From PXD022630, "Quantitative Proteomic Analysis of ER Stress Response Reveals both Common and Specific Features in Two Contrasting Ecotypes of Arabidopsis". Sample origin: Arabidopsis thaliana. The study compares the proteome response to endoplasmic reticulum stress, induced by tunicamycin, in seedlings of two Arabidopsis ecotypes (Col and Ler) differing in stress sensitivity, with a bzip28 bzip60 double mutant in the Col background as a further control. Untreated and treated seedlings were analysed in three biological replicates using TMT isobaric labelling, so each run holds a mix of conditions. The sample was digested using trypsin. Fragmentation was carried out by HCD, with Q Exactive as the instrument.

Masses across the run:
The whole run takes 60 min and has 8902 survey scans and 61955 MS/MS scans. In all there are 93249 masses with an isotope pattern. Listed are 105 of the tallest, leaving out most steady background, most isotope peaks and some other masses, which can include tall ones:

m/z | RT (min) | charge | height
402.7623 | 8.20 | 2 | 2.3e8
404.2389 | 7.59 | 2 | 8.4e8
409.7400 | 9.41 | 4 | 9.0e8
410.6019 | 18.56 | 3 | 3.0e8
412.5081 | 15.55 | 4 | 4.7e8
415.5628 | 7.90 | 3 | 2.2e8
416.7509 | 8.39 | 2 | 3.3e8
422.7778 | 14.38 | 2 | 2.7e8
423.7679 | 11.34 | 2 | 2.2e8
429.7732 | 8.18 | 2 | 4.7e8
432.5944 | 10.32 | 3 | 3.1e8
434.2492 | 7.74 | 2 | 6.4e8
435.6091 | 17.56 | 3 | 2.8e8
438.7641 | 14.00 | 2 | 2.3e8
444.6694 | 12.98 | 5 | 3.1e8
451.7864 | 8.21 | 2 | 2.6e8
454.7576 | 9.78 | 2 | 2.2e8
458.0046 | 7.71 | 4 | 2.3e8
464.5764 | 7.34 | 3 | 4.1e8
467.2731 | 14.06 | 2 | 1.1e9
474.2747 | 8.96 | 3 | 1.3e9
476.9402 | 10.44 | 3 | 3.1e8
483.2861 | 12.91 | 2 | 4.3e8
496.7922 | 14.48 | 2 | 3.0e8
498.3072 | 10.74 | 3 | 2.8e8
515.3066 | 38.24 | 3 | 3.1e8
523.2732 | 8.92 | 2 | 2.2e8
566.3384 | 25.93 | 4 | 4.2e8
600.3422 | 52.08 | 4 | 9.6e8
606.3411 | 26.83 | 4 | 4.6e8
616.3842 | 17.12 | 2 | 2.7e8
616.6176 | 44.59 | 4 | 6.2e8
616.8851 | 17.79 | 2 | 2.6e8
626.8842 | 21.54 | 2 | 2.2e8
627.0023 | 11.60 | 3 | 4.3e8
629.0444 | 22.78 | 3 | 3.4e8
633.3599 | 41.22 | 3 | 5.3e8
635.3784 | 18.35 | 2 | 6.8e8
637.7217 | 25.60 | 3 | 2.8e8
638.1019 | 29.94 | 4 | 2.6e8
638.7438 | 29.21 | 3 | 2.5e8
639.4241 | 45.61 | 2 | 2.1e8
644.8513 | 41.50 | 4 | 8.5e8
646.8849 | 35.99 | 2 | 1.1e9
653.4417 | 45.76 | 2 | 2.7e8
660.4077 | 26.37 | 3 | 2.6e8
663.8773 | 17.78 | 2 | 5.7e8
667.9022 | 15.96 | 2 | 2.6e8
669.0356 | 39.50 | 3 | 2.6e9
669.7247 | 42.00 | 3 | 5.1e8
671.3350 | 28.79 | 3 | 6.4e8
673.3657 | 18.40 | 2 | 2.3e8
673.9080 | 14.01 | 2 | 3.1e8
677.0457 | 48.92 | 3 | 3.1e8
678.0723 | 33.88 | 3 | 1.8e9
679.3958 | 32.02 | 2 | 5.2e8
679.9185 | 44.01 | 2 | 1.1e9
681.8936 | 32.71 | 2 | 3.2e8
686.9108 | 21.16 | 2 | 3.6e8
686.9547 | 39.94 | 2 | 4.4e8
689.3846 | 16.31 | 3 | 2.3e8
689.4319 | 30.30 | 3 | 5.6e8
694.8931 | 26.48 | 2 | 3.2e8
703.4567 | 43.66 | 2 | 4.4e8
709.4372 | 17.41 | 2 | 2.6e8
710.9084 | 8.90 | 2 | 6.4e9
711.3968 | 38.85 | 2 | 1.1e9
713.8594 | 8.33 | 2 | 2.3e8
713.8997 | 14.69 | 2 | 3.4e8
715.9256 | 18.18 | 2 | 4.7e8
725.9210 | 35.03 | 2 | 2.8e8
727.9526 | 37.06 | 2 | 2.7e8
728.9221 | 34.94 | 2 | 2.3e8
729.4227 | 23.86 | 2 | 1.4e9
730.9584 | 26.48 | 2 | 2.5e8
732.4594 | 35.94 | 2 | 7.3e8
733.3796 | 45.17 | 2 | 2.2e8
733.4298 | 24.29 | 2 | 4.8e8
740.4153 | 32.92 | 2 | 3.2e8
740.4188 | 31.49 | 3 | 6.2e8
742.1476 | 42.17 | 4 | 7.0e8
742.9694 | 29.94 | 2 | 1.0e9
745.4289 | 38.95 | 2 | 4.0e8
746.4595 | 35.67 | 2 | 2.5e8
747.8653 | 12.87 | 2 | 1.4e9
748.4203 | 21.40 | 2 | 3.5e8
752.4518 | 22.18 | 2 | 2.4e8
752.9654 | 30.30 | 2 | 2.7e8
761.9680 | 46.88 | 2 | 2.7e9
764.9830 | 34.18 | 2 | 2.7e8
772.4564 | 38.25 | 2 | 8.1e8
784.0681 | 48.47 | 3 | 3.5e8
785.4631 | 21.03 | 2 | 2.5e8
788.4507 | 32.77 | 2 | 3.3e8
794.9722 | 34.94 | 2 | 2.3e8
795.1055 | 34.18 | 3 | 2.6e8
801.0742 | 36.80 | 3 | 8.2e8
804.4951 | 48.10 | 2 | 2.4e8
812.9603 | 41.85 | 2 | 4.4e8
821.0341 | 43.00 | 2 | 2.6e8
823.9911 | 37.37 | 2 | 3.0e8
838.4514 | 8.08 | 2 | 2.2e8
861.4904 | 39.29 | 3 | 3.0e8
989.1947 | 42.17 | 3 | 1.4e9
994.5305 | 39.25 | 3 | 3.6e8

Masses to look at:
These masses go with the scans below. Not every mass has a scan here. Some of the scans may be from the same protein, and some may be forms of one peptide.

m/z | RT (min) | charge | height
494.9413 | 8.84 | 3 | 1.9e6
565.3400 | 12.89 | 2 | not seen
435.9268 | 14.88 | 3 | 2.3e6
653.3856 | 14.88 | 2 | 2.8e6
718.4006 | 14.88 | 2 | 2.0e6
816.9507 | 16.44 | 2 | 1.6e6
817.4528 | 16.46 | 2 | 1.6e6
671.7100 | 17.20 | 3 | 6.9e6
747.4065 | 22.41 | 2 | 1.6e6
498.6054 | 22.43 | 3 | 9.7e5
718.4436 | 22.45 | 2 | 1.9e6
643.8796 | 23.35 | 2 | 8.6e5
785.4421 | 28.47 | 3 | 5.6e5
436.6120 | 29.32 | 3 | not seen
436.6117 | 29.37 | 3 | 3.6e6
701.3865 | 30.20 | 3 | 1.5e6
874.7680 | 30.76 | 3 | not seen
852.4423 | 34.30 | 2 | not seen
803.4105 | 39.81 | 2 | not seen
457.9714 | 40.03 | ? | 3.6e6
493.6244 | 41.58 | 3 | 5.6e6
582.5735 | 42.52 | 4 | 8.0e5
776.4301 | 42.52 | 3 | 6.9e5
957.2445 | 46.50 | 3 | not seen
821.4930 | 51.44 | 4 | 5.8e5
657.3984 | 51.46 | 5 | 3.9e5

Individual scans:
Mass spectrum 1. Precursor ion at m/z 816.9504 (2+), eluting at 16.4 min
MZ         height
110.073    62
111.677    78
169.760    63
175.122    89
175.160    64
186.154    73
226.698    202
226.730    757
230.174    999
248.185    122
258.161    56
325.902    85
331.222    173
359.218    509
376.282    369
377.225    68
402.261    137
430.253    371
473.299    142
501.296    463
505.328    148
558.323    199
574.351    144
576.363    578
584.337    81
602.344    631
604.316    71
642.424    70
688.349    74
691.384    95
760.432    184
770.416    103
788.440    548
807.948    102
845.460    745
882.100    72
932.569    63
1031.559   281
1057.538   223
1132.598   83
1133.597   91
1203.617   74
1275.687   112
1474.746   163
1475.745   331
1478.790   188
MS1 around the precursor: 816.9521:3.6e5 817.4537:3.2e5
Interpretation: [TMT6plex]-EAATWGPDAEK[TMT6plex]
Confidence: very high
Other possibilities: none in contention
Labelled peaks: 230.174 is cleaved tag, 331.222 is a1, 359.218 is b1, 376.282 is y1, 402.261 is a2, 430.253 is b2, 473.299 is a3, 501.296 is b3, 505.328 is y2, 574.351 is a4, 576.363 is y3, 584.337 is b4-H2O, 602.344 is b4, 691.384 is y4, 760.432 is a5, 770.416 is b5-H2O, 788.440 is b5, 807.948 is parent-H2O^2+, 845.460 is b6, 1031.559 is y7, 1057.538 is b8, 1132.598 is y8, 1133.597 is y8 isotope, 1203.617 is y9

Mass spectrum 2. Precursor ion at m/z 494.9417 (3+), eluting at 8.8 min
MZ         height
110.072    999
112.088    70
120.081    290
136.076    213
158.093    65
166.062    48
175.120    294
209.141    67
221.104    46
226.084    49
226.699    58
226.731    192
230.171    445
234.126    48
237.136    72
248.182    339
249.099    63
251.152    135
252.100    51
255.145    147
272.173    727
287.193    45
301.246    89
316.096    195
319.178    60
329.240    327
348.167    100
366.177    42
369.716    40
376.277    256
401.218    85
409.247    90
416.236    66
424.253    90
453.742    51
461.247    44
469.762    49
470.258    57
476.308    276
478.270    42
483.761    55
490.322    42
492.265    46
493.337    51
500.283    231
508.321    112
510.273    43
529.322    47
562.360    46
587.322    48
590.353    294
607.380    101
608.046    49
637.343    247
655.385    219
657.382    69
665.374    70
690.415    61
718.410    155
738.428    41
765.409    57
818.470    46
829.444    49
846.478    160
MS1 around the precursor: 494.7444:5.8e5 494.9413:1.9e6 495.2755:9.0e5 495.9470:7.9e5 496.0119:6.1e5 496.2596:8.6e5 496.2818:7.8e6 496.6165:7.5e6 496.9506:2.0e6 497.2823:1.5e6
Interpretation: [TMT6plex]-VFNQQHVEPR
Confidence: very high
Other possibilities: none in contention
Labelled peaks: 110.072 is H immonium, 112.088 is R-NH3 immonium, 120.081 is F immonium, 158.093 is y1-NH3, 175.120 is y1, 209.141 is internal HV-CO, 230.171 is cleaved tag, 237.136 is internal HV, 255.145 is y2-NH3, 272.173 is y2, 301.246 is a1, 319.178 is y5^2+, 329.240 is b1, 348.167 is internal HVE-H2O, 366.177 is internal HVE, 401.218 is y3, 476.308 is b2, 483.761 is b6-NH3^2+, 492.265 is b6^2+, 500.283 is y4, 562.360 is a3, 590.353 is b3, 637.343 is y5, 690.415 is a4, 718.410 is b4, 765.409 is y6, 818.470 is a5, 829.444 is b5-NH3, 846.478 is b5

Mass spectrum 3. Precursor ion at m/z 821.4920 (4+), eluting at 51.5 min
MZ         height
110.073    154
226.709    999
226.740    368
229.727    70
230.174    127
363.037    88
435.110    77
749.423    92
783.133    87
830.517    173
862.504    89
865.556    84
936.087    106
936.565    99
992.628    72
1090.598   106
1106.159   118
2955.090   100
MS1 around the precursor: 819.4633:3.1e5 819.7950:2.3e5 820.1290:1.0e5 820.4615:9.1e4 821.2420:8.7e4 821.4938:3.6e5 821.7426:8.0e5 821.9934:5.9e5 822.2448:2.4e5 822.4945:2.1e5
Interpretation: [TMT6plex]-EATAFLLDVLK[TMT6plex]PNLPEHAFLQTK[TMT6plex]
Confidence: high
Other possibilities: none in contention
Labelled peaks: 110.073 is H immonium, 230.174 is cleaved tag, 749.423 is b5, 783.133 is b17^3+, 830.517 is b11^2+, 862.504 is b6, 865.556 is y5, 936.087 is b13^2+, 936.565 is y6, 992.628 is b14^2+, 1090.598 is b8

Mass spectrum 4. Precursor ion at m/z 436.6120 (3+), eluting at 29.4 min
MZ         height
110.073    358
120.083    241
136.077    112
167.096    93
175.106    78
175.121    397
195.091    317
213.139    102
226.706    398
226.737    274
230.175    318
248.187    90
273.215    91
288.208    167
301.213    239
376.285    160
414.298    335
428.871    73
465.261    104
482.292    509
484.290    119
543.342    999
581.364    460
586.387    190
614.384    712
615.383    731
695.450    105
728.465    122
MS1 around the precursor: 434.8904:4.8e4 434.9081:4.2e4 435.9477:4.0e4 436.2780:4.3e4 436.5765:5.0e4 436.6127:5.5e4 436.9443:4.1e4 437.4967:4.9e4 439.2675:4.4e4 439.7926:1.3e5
Interpretation: [TMT6plex]-ALEAIVGHLR
Confidence: very high
Other possibilities: none in contention
Labelled peaks: 110.073 is H immonium, 167.096 is internal GH-CO, 175.121 is y1, 195.091 is internal GH, 213.139 is y3^2+, 230.175 is cleaved tag, 273.215 is a1, 288.208 is y2, 301.213 is b1, 414.298 is b2, 465.261 is y4-NH3, 482.292 is y4, 543.342 is b3, 581.364 is y5, 586.387 is a4, 614.384 is b4

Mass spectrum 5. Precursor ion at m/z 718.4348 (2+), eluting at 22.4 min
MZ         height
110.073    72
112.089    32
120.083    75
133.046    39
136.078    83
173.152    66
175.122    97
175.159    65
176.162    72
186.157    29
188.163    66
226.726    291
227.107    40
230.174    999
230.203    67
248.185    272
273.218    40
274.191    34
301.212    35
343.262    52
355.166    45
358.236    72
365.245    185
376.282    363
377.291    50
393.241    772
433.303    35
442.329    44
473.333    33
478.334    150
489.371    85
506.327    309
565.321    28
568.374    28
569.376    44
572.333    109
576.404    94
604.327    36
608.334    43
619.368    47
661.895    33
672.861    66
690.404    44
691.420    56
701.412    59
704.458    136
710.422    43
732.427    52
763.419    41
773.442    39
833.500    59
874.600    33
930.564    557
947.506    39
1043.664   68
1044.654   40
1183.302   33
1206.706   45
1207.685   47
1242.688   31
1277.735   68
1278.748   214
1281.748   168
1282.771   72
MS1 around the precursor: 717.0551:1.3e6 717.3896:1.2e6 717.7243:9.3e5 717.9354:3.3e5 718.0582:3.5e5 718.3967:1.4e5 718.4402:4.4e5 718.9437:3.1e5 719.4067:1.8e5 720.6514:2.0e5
Interpretation: [TMT6plex]-YIPEQSLK[TMT6plex]
Confidence: very high
Other possibilities: none in contention
Labelled peaks: 136.078 is Y immonium, 227.107 is internal PE, 230.174 is cleaved tag, 355.166 is internal PEQ, 365.245 is a1, 376.282 is y1, 377.291 is y1 isotope, 393.241 is b1, 478.334 is a2, 489.371 is y2, 506.327 is b2, 576.404 is y3, 704.458 is y4, 732.427 is b4, 833.500 is y5, 930.564 is y6, 947.506 is b6, 1043.664 is y7, 1044.654 is y7 isotope

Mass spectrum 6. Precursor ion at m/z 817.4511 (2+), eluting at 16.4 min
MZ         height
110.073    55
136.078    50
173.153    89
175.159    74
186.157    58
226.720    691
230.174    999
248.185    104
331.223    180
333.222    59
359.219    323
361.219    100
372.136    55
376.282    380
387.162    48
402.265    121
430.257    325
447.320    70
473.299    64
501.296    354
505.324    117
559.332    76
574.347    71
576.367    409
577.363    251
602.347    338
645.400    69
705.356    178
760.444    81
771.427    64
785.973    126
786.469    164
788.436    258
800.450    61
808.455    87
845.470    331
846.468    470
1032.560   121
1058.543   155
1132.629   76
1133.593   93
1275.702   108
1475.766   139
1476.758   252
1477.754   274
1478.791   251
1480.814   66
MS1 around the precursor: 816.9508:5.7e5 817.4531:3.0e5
Interpretation: [TMT6plex]-EAATWGPDAEK[TMT6plex] isolated at M+1
Confidence: very high
Other possibilities: none in contention
Labelled peaks: 230.174 is cleaved tag, 331.223 is a1, 359.219 is b1, 376.282 is y1, 402.265 is a2, 430.257 is b2, 473.299 is a3, 501.296 is b3, 505.324 is y2, 559.332 is y3-NH3, 574.347 is a4, 576.367 is y3, 577.363 is y3 isotope, 602.347 is b4, 771.427 is y5-NH3, 788.436 is b5, 845.470 is y6, 846.468 is y6 isotope

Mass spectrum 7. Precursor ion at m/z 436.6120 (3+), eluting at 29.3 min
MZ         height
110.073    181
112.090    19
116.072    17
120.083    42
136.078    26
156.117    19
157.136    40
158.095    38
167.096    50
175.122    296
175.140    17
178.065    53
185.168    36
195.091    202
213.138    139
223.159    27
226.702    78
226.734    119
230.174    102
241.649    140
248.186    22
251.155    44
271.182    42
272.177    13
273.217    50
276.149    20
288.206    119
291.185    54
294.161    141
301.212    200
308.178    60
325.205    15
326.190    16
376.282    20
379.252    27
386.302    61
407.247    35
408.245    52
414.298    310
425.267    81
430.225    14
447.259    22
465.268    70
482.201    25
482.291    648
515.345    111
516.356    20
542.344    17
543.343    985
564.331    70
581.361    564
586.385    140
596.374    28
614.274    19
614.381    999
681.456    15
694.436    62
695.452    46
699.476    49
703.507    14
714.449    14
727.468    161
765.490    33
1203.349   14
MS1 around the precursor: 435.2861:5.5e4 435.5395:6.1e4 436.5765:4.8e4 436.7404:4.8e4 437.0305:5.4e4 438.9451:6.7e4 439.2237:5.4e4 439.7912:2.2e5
Same precursor as scan 4 and at about the same time. Recurring here: that scan's b2, b3, b4, y1, y2, y3^2+, y4 and y5.
Interpretation: [TMT6plex]-ALEAIVGHLR
Confidence: very high
Other possibilities: none in contention
Labelled peaks: 110.073 is H immonium, 112.090 is R-NH3 immonium, 158.095 is y1-NH3, 167.096 is internal GH-CO, 175.122 is y1, 195.091 is internal GH, 213.138 is y3^2+, 223.159 is internal HL-CO, 230.174 is cleaved tag, 241.649 is y4^2+, 251.155 is internal HL, 271.182 is y2-NH3, 273.217 is a1, 288.206 is y2, 291.185 is y5^2+, 294.161 is internal VGH, 301.212 is b1, 308.178 is internal GHL, 386.302 is a2, 407.247 is internal IVGH, 408.245 is y3-NH3, 414.298 is b2, 425.267 is y3, 465.268 is y4-NH3, 482.291 is y4, 515.345 is a3, 516.356 is a3 isotope, 543.343 is b3, 564.331 is y5-NH3, 581.361 is y5, 586.385 is a4, 596.374 is b4-H2O, 614.381 is b4, 699.476 is a5, 727.468 is b5, 765.490 is y7

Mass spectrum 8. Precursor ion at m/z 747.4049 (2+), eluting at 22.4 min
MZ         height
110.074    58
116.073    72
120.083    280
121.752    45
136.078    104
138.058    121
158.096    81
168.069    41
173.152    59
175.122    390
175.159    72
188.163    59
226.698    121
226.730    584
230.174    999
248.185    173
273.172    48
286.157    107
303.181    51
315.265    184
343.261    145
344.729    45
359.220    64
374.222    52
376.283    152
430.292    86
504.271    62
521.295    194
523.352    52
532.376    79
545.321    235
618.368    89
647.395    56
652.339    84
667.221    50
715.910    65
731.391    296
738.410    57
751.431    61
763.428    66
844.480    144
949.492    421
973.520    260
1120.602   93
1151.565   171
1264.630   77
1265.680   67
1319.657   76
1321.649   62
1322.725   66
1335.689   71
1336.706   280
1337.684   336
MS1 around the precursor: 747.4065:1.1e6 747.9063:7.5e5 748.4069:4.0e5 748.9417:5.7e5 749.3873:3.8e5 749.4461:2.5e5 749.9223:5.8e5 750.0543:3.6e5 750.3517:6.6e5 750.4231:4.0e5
Interpretation: [TMT6plex]-ISDGEIEFAQR
Confidence: very high
Other possibilities: none in contention
Labelled peaks: 120.083 is F immonium, 158.096 is y1-NH3, 175.122 is y1, 230.174 is cleaved tag, 286.157 is y2-NH3, 303.181 is y2, 315.265 is a1, 343.261 is b1, 374.222 is y3, 430.292 is b2, 504.271 is y4-NH3, 521.295 is y4, 545.321 is b3, 731.391 is b5, 738.410 is parent-H2O^2+, 763.428 is y6, 844.480 is b6, 949.492 is y8, 973.520 is b7, 1120.602 is b8, 1151.565 is y10

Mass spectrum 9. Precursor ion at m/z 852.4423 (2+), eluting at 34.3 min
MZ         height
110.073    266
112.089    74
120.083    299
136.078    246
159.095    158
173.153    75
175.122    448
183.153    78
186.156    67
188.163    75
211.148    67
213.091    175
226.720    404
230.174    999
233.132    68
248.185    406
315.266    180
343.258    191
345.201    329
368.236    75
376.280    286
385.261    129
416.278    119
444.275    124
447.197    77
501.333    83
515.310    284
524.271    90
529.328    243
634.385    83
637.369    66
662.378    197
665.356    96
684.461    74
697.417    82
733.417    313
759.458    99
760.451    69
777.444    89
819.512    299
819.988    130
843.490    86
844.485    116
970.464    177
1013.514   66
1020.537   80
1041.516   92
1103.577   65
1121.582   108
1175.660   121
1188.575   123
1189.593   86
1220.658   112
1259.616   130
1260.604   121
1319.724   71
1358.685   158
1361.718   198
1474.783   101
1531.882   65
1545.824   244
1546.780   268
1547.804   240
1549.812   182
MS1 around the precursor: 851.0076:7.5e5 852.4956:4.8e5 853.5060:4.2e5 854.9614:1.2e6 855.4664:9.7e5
Interpretation: [TMT6plex]-DVAFAPYGEYWR isolated at M+1
Confidence: very high
Other possibilities: none in contention
Labelled peaks: 112.089 is R-NH3 immonium, 120.083 is F immonium, 136.078 is Y immonium, 159.095 is W immonium, 175.122 is y1, 230.174 is cleaved tag, 345.201 is b1, 416.278 is a2, 444.275 is b2, 447.197 is internal PYGE, 515.310 is b3, 524.271 is y3, 634.385 is a4, 662.378 is b4, 733.417 is b5, 970.464 is y7, 1041.516 is y8, 1188.575 is y9, 1189.593 is y9 isotope, 1259.616 is y10, 1260.604 is y10 isotope, 1358.685 is y11

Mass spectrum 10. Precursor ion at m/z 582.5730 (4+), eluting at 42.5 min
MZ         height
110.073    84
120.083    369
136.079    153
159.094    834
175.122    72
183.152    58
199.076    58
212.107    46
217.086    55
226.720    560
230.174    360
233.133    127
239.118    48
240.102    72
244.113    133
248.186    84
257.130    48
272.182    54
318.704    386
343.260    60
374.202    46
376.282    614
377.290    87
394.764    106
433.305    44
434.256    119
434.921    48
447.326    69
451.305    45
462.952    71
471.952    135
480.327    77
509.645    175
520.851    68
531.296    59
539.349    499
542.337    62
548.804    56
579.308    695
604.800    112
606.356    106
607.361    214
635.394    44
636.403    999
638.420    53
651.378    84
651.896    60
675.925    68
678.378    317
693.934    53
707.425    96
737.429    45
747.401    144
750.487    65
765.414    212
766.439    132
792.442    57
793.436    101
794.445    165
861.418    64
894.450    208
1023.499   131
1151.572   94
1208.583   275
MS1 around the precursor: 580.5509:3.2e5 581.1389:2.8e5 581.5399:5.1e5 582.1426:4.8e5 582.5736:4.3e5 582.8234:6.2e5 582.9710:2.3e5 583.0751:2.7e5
Interpretation: [TMT6plex]-FSDVSEEQGWIAIPYK[TMT6plex]
Confidence: very high
Other possibilities: none in contention
Labelled peaks: 120.083 is F immonium, 136.079 is Y immonium, 159.094 is W immonium, 199.076 is internal SE-H2O, 217.086 is internal SE, 230.174 is cleaved tag, 244.113 is internal GW, 318.704 is y3^2+, 376.282 is y1, 377.290 is y1 isotope, 539.349 is y2, 579.308 is b3, 636.403 is y3, 678.378 is b4, 747.401 is b5-H2O, 765.414 is b5, 894.450 is b6, 1023.499 is b7, 1151.572 is b8, 1208.583 is b9

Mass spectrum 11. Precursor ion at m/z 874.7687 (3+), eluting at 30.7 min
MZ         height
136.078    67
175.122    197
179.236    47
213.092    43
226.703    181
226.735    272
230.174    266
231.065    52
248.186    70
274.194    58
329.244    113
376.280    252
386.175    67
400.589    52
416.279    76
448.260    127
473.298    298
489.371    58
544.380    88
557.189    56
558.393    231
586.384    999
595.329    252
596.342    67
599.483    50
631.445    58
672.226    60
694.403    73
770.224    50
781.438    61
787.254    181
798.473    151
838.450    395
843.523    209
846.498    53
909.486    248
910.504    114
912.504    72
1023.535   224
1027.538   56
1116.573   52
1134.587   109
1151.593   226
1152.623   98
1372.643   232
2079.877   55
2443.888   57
Interpretation: [TMT6plex]-VSGLPDNDDDDVQNAGSVFSSVR
Confidence: very high
Other possibilities: none in contention
Labelled peaks: 175.122 is y1, 213.092 is internal PD, 230.174 is cleaved tag, 231.065 is internal DD, 274.194 is y2, 329.244 is b1, 416.279 is b2, 448.260 is y4, 473.298 is b3, 557.189 is internal PDNDD, 558.393 is a4, 586.384 is b4, 595.329 is y5, 596.342 is y5 isotope, 672.226 is internal PDNDDD, 694.403 is y6, 781.438 is y7, 798.473 is b6, 838.450 is y8, 909.486 is y9, 910.504 is y9 isotope, 912.504 is b7, 1023.535 is y10, 1027.538 is b8, 1134.587 is y11-NH3, 1151.593 is y11, 1372.643 is b11

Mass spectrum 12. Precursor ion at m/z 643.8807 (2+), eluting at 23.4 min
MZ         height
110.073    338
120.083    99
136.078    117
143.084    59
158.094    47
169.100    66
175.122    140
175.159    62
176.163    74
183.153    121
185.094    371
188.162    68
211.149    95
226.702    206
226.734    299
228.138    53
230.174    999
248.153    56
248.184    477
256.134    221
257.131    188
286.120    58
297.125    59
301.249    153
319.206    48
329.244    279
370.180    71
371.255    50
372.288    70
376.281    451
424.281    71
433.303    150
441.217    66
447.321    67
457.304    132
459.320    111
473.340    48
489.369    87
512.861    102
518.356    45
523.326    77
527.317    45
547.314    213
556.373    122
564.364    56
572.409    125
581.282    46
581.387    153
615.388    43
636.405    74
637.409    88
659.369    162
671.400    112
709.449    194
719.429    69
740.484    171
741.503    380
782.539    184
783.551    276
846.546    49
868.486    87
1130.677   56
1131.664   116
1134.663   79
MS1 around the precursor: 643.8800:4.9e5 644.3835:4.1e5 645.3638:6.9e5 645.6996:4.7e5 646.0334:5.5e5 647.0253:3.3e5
Interpretation: [Acetyl]-AAANAPIIM[Oxidation]K[TMT6plex]
Confidence: very high
Other possibilities: none in contention
Labelled peaks: 185.094 is b2, 228.138 is a3, 230.174 is cleaved tag, 256.134 is b3, 370.180 is b4, 376.281 is y1, 441.217 is b5, 459.320 is y2-CH4SO, 523.326 is y2, 572.409 is y3-CH4SO, 636.405 is y3, 782.539 is y5-CH4SO, 846.546 is y5

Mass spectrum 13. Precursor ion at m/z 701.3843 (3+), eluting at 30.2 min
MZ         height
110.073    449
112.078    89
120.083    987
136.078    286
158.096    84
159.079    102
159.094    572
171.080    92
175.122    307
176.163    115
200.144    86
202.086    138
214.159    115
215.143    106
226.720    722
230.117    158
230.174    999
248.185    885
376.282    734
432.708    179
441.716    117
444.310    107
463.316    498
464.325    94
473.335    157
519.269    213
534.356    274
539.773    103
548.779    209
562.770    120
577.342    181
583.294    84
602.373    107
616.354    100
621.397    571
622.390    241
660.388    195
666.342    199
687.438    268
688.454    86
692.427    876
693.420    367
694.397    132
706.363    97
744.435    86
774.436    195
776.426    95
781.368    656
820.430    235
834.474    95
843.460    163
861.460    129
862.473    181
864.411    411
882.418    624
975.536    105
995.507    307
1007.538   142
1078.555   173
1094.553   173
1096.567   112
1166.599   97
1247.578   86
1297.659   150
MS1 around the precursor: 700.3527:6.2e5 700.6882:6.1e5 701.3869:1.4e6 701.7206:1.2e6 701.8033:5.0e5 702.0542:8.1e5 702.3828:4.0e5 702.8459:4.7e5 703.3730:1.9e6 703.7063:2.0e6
Interpretation: [TMT6plex]-SSDFDTLTSNIASASK[TMT6plex]
Confidence: very high
Other possibilities: none in contention
Labelled peaks: 120.083 is F immonium, 159.079 is internal AS, 202.086 is internal SN, 215.143 is internal TL, 230.117 is internal ASA, 230.174 is cleaved tag, 376.282 is y1, 463.316 is y2, 464.325 is y2 isotope, 519.269 is b3, 534.356 is y3, 621.397 is y4, 622.390 is y4 isotope, 666.342 is b4, 692.427 is y5, 693.420 is y5 isotope, 781.368 is b5, 864.411 is b6-H2O, 882.418 is b6, 995.507 is b7, 1078.555 is b8-H2O, 1096.567 is b8
Probably mixed in: [TMT6plex]-TLSENSFSWQDTTSLR, 3+, precursor 701.03. Ions: 175.122 is y1, 444.310 is b2, 577.342 is y5, 660.388 is b4, 774.436 is b5, 820.430 is y7, 861.460 is b6

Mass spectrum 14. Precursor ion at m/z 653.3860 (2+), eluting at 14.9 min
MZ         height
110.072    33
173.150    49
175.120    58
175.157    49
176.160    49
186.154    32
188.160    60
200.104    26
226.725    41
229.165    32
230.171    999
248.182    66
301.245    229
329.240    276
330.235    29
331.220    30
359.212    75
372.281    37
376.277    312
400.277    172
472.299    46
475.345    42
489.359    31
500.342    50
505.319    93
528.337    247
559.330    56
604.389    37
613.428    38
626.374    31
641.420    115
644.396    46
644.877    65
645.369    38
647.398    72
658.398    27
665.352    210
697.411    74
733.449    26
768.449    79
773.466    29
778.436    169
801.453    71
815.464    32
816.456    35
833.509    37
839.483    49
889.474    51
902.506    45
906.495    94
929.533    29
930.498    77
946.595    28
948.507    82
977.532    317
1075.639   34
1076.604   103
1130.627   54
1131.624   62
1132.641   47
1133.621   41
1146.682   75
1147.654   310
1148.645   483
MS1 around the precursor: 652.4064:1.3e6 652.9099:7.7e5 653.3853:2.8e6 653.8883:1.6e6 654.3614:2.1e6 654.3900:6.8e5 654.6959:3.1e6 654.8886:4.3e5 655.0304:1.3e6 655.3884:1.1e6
Interpretation: [TMT6plex]-VAQLC[Carbamidomethyl]EK[TMT6plex]
Confidence: high
Other possibilities: none in contention
Labelled peaks: 200.104 is internal AQ, 230.171 is cleaved tag, 301.245 is a1, 329.240 is b1, 372.281 is a2, 376.277 is y1, 400.277 is b2, 500.342 is a3, 505.319 is y2, 528.337 is b3, 613.428 is a4, 641.420 is b4, 644.877 is parent-NH3^2+, 645.369 is parent-NH3^2+ isotope, 665.352 is y3, 773.466 is a5, 778.436 is y4, 801.453 is b5, 889.474 is y5-NH3, 902.506 is a6, 906.495 is y5, 930.498 is b6, 977.532 is y6

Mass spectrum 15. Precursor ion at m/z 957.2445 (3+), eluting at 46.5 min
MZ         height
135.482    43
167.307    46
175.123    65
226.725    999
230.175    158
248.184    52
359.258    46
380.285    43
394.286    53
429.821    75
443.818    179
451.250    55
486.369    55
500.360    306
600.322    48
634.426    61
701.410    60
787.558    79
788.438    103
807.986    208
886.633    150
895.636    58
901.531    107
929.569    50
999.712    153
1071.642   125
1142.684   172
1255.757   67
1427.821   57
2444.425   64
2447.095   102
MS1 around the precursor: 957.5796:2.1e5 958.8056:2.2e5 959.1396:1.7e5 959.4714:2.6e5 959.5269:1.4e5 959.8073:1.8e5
Interpretation: [TMT6plex]-K[TMT6plex]VTVLPSTSAGDIAGLLSGVEVAAR
Confidence: high
Other possibilities: none in contention
Labelled peaks: 175.123 is y1, 230.175 is cleaved tag, 394.286 is b3^2+, 443.818 is b4^2+, 500.360 is b5^2+, 634.426 is b8-NH3^2+, 701.410 is y7, 787.558 is b3, 788.438 is y8, 807.986 is b12^2+, 886.633 is b4, 901.531 is y9, 999.712 is b5, 1071.642 is y11, 1142.684 is y12, 1255.757 is y13, 1427.821 is y15

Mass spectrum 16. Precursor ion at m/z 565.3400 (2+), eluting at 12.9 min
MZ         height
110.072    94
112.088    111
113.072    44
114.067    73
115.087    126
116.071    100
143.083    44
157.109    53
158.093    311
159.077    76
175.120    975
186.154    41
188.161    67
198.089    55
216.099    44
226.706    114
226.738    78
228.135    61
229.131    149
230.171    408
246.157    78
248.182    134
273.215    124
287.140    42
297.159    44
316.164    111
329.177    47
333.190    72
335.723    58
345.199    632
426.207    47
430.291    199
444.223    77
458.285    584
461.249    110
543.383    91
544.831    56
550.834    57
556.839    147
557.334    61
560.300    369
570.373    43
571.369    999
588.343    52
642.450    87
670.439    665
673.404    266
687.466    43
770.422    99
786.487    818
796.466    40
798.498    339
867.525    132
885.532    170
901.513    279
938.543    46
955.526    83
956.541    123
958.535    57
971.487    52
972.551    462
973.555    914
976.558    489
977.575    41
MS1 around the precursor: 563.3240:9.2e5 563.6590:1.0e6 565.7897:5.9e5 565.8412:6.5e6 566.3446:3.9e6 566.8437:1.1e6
Interpretation: unidentified

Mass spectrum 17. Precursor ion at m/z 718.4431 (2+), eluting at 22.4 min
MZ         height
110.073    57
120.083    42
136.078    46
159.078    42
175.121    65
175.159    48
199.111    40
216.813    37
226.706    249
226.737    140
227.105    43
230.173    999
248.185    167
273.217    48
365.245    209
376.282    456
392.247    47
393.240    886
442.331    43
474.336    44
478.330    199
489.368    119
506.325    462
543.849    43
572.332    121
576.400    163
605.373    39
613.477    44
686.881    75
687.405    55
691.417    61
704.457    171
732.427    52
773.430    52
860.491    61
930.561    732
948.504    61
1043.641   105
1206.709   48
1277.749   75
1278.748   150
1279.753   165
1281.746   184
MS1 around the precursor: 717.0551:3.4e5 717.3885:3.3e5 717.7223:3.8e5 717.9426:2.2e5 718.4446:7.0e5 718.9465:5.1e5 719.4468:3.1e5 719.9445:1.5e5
Same precursor as scan 5 and at about the same time. Shared peaks include that scan's b2, b4, y1, y2, y3, y4, y6 and y7.
Interpretation: [TMT6plex]-YIPEQSLK[TMT6plex]
Confidence: very high
Other possibilities: none in contention
Labelled peaks: 136.078 is Y immonium, 199.111 is internal PE-CO, 227.105 is internal PE, 230.173 is cleaved tag, 365.245 is a1, 376.282 is y1, 393.240 is b1, 478.330 is a2, 489.368 is y2, 506.325 is b2, 576.400 is y3, 704.457 is y4, 732.427 is b4, 860.491 is b5, 930.561 is y6, 1043.641 is y7

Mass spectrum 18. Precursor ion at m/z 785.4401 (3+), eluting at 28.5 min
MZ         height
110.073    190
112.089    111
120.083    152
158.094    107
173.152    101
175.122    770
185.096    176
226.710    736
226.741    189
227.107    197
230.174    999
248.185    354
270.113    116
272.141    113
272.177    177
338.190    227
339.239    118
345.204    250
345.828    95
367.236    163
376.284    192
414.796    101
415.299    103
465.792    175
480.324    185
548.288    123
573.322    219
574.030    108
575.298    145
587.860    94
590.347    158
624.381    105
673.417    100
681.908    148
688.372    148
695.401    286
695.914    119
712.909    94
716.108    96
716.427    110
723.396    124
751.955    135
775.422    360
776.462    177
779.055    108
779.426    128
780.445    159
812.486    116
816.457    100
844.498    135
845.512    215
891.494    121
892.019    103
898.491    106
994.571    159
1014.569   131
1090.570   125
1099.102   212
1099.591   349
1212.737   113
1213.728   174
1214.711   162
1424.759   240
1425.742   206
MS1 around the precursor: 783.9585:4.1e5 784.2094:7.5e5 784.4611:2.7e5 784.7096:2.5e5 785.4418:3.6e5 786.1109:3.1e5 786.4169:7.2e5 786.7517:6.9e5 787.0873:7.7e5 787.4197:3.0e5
Interpretation: [TMT6plex]-DVEK[TMT6plex]PFTNLEYTGINR
Confidence: very high
Other possibilities: none in contention
Labelled peaks: 112.089 is R-NH3 immonium, 120.083 is F immonium, 158.094 is y1-NH3, 175.122 is y1, 230.174 is cleaved tag, 272.141 is y2-NH3, 345.204 is b1, 465.792 is b4^2+, 573.322 is b3, 587.860 is b6^2+, 695.401 is b8^2+, 695.914 is b8^2+ isotope, 723.396 is y6, 751.955 is b9^2+, 779.426 is parent-H2O^3+, 816.457 is b10^2+, 891.494 is y13^2+, 1090.570 is b15^2+, 1424.759 is y12, 1425.742 is y12 isotope

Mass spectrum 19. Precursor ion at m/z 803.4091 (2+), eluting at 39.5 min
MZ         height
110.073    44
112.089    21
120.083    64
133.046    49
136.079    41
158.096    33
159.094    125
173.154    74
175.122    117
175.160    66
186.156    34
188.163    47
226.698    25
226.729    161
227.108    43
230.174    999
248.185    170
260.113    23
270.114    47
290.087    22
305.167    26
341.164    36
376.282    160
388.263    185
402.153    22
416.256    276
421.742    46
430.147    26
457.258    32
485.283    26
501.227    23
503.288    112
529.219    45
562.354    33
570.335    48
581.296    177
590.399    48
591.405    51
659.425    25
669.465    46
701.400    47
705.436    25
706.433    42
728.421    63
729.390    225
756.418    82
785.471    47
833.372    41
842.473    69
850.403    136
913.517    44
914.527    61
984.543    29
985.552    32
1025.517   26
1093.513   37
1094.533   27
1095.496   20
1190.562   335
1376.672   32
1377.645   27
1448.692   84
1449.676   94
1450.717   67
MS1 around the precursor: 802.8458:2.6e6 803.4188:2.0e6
Interpretation: [TMT6plex]-WPGWPGDC[Carbamidomethyl]VFR
Confidence: very high
Other possibilities: none in contention
Labelled peaks: 112.089 is R-NH3 immonium, 120.083 is F immonium, 133.046 is C(cam) immonium, 158.096 is y1-NH3, 159.094 is W immonium, 175.122 is y1, 230.174 is cleaved tag, 270.114 is internal PGD, 305.167 is y2-NH3, 341.164 is internal PGW, 388.263 is a1, 416.256 is b1, 430.147 is internal PGDC[Carbamidomethyl], 529.219 is internal PGDC[Carbamidomethyl]V, 570.335 is b3, 581.296 is y4, 728.421 is a4, 756.418 is b4, 833.372 is y7-NH3, 850.403 is y7, 1025.517 is b7, 1093.513 is y9, 1094.533 is y9 isotope, 1190.562 is y10

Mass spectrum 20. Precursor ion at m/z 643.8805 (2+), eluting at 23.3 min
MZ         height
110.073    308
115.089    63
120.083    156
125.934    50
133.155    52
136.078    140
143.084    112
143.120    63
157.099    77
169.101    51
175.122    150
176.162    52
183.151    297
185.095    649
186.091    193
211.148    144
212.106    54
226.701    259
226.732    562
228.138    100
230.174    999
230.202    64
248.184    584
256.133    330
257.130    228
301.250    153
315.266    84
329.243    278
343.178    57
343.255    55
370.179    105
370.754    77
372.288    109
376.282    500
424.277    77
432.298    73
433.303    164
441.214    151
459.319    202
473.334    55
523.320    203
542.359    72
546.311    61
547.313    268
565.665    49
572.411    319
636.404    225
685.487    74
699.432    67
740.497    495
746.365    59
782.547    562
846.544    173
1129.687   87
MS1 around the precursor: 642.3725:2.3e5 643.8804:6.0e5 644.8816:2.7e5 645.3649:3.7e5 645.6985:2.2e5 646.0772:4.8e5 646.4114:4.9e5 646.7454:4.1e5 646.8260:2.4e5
Same precursor as scan 12 and at about the same time. Recurring here: scan 12's b2, b3, b4, b5, y1, y2, y3 and y5.
Interpretation: [Acetyl]-AAANAPIIM[Oxidation]K[TMT6plex]
Confidence: very high
Other possibilities: none in contention
Labelled peaks: 157.099 is a2, 185.095 is b2, 228.138 is a3, 230.174 is cleaved tag, 256.133 is b3, 257.130 is internal AAN, 370.179 is b4, 376.282 is y1, 441.214 is b5, 459.319 is y2-CH4SO, 523.320 is y2, 572.411 is y3-CH4SO, 636.404 is y3, 685.487 is y4-CH4SO, 782.547 is y5-CH4SO, 846.544 is y5

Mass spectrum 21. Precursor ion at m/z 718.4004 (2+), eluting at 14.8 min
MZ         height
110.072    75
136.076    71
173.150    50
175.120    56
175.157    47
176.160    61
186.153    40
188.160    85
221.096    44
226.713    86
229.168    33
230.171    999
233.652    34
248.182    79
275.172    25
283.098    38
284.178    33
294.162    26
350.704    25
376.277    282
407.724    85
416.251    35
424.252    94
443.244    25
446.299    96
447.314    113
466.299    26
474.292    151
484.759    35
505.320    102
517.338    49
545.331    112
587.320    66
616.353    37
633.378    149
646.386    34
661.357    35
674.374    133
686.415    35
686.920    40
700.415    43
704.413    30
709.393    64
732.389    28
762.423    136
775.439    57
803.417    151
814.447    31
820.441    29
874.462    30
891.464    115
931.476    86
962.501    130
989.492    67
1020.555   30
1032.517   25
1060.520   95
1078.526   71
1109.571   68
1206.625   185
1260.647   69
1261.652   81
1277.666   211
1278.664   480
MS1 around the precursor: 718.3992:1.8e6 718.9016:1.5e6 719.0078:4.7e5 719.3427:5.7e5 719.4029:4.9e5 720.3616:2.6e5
Interpretation: [TMT6plex]-WGSTAAADAK[TMT6plex]
Confidence: high
Other possibilities: none in contention
Labelled peaks: 230.171 is cleaved tag, 376.277 is y1, 416.251 is b1, 447.314 is y2, 616.353 is y4-NH3, 633.378 is y4, 661.357 is b4, 704.413 is y5, 709.393 is parent-H2O^2+, 732.389 is b5, 874.462 is b7, 989.492 is b8, 1020.555 is y9, 1060.520 is b9
Probably mixed in: [TMT6plex]-PFAEEQEK[TMT6plex], 2+, precursor 718.40. Ions: 474.292 is b2, 505.320 is y2, 545.331 is b3, 674.374 is b4, 762.423 is y4, 803.417 is b5, 891.464 is y5, 931.476 is b6, 962.501 is y6, 1109.571 is y7

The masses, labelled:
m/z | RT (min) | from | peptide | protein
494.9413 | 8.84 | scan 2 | [TMT6plex]-VFNQQHVEPR | Metal ion-binding protein (F4IX22)
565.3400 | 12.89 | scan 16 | unlabelled | -
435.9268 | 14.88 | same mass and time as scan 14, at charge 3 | [TMT6plex]-VAQLC[Carbamidomethyl]EK[TMT6plex] | CHC1
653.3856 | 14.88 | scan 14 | [TMT6plex]-VAQLC[Carbamidomethyl]EK[TMT6plex] | CHC1
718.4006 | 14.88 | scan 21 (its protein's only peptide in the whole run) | [TMT6plex]-WGSTAAADAK[TMT6plex] | ILK1 (rests on one peptide)
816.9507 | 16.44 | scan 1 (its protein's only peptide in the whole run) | [TMT6plex]-EAATWGPDAEK[TMT6plex] | CYP71A21 (or a close relative) (rests on one peptide)
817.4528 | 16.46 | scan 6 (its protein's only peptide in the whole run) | [TMT6plex]-EAATWGPDAEK[TMT6plex] isolated at M+1 | CYP71A21 (or a close relative) (rests on one peptide)
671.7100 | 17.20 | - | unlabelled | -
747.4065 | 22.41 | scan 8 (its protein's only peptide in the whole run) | [TMT6plex]-ISDGEIEFAQR | Uncharacterized protein At2g03780 (Q9ZPQ4) (rests on one peptide)
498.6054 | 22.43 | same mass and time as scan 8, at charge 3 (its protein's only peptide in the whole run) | [TMT6plex]-ISDGEIEFAQR | Uncharacterized protein At2g03780 (Q9ZPQ4) (rests on one peptide)
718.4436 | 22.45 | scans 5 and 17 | [TMT6plex]-YIPEQSLK[TMT6plex] | Uncharacterized protein (A0A5S9XD64)
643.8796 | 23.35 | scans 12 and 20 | [Acetyl]-AAANAPIIM[Oxidation]K[TMT6plex] | CHC1
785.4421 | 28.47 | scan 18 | [TMT6plex]-DVEK[TMT6plex]PFTNLEYTGINR | Metal ion-binding protein (F4IX22)
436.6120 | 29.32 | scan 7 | [TMT6plex]-ALEAIVGHLR | PEP
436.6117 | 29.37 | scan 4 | [TMT6plex]-ALEAIVGHLR | PEP
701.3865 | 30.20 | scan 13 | [TMT6plex]-SSDFDTLTSNIASASK[TMT6plex] | Metal ion-binding protein (F4IX22)
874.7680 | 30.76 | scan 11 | [TMT6plex]-VSGLPDNDDDDVQNAGSVFSSVR | PEP
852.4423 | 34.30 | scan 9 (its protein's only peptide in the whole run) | [TMT6plex]-DVAFAPYGEYWR isolated at M+1 | CYP71A21 (or a close relative) (rests on one peptide)
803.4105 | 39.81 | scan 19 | [TMT6plex]-WPGWPGDC[Carbamidomethyl]VFR | PEP
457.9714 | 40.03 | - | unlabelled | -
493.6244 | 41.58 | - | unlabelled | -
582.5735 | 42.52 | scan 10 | [TMT6plex]-FSDVSEEQGWIAIPYK[TMT6plex] | Uncharacterized protein (A0A5S9XD64)
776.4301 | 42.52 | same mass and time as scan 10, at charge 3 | [TMT6plex]-FSDVSEEQGWIAIPYK[TMT6plex] | Uncharacterized protein (A0A5S9XD64)
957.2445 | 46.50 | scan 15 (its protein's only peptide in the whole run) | [TMT6plex]-K[TMT6plex]VTVLPSTSAGDIAGLLSGVEVAAR | Uncharacterized protein (A0A384LI97) (rests on one peptide)
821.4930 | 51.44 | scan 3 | [TMT6plex]-EATAFLLDVLK[TMT6plex]PNLPEHAFLQTK[TMT6plex] | CHC1
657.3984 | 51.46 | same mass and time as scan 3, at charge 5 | [TMT6plex]-EATAFLLDVLK[TMT6plex]PNLPEHAFLQTK[TMT6plex] | CHC1

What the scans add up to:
- Scans 1, 6 and 9: 2 peptides of Cytochrome P450 71A21 (CYP71A21, Q9STL2). These scans cover residues 114-125 and 392-402 of its 490 residues. Each could also come from a close relative.
- Scans 2, 13 and 18: 3 peptides of Metal ion-binding protein (At3g62010, F4IX22). These scans cover residues 107-122, 623-638 and 768-777 of its 1254 residues.
- Scans 3, 12, 14 and 20: 3 peptides of Clathrin heavy chain 1 (CHC1, Q0WNJ6). These scans cover residues 2-11, 575-597 and 627-633 of its 1705 residues.
- Scans 4, 7, 11 and 19: 3 peptides of RNA-binding KH domain-containing protein PEPPER (PEP, Q9SZH4). These scans cover residues 67-77, 147-169 and 230-239 of its 495 residues.
- Scans 5, 10 and 17: 2 peptides of Uncharacterized protein (C24_LOCUS13025, A0A5S9XD64). These scans cover residues 85-100 and 819-826 of its 838 residues.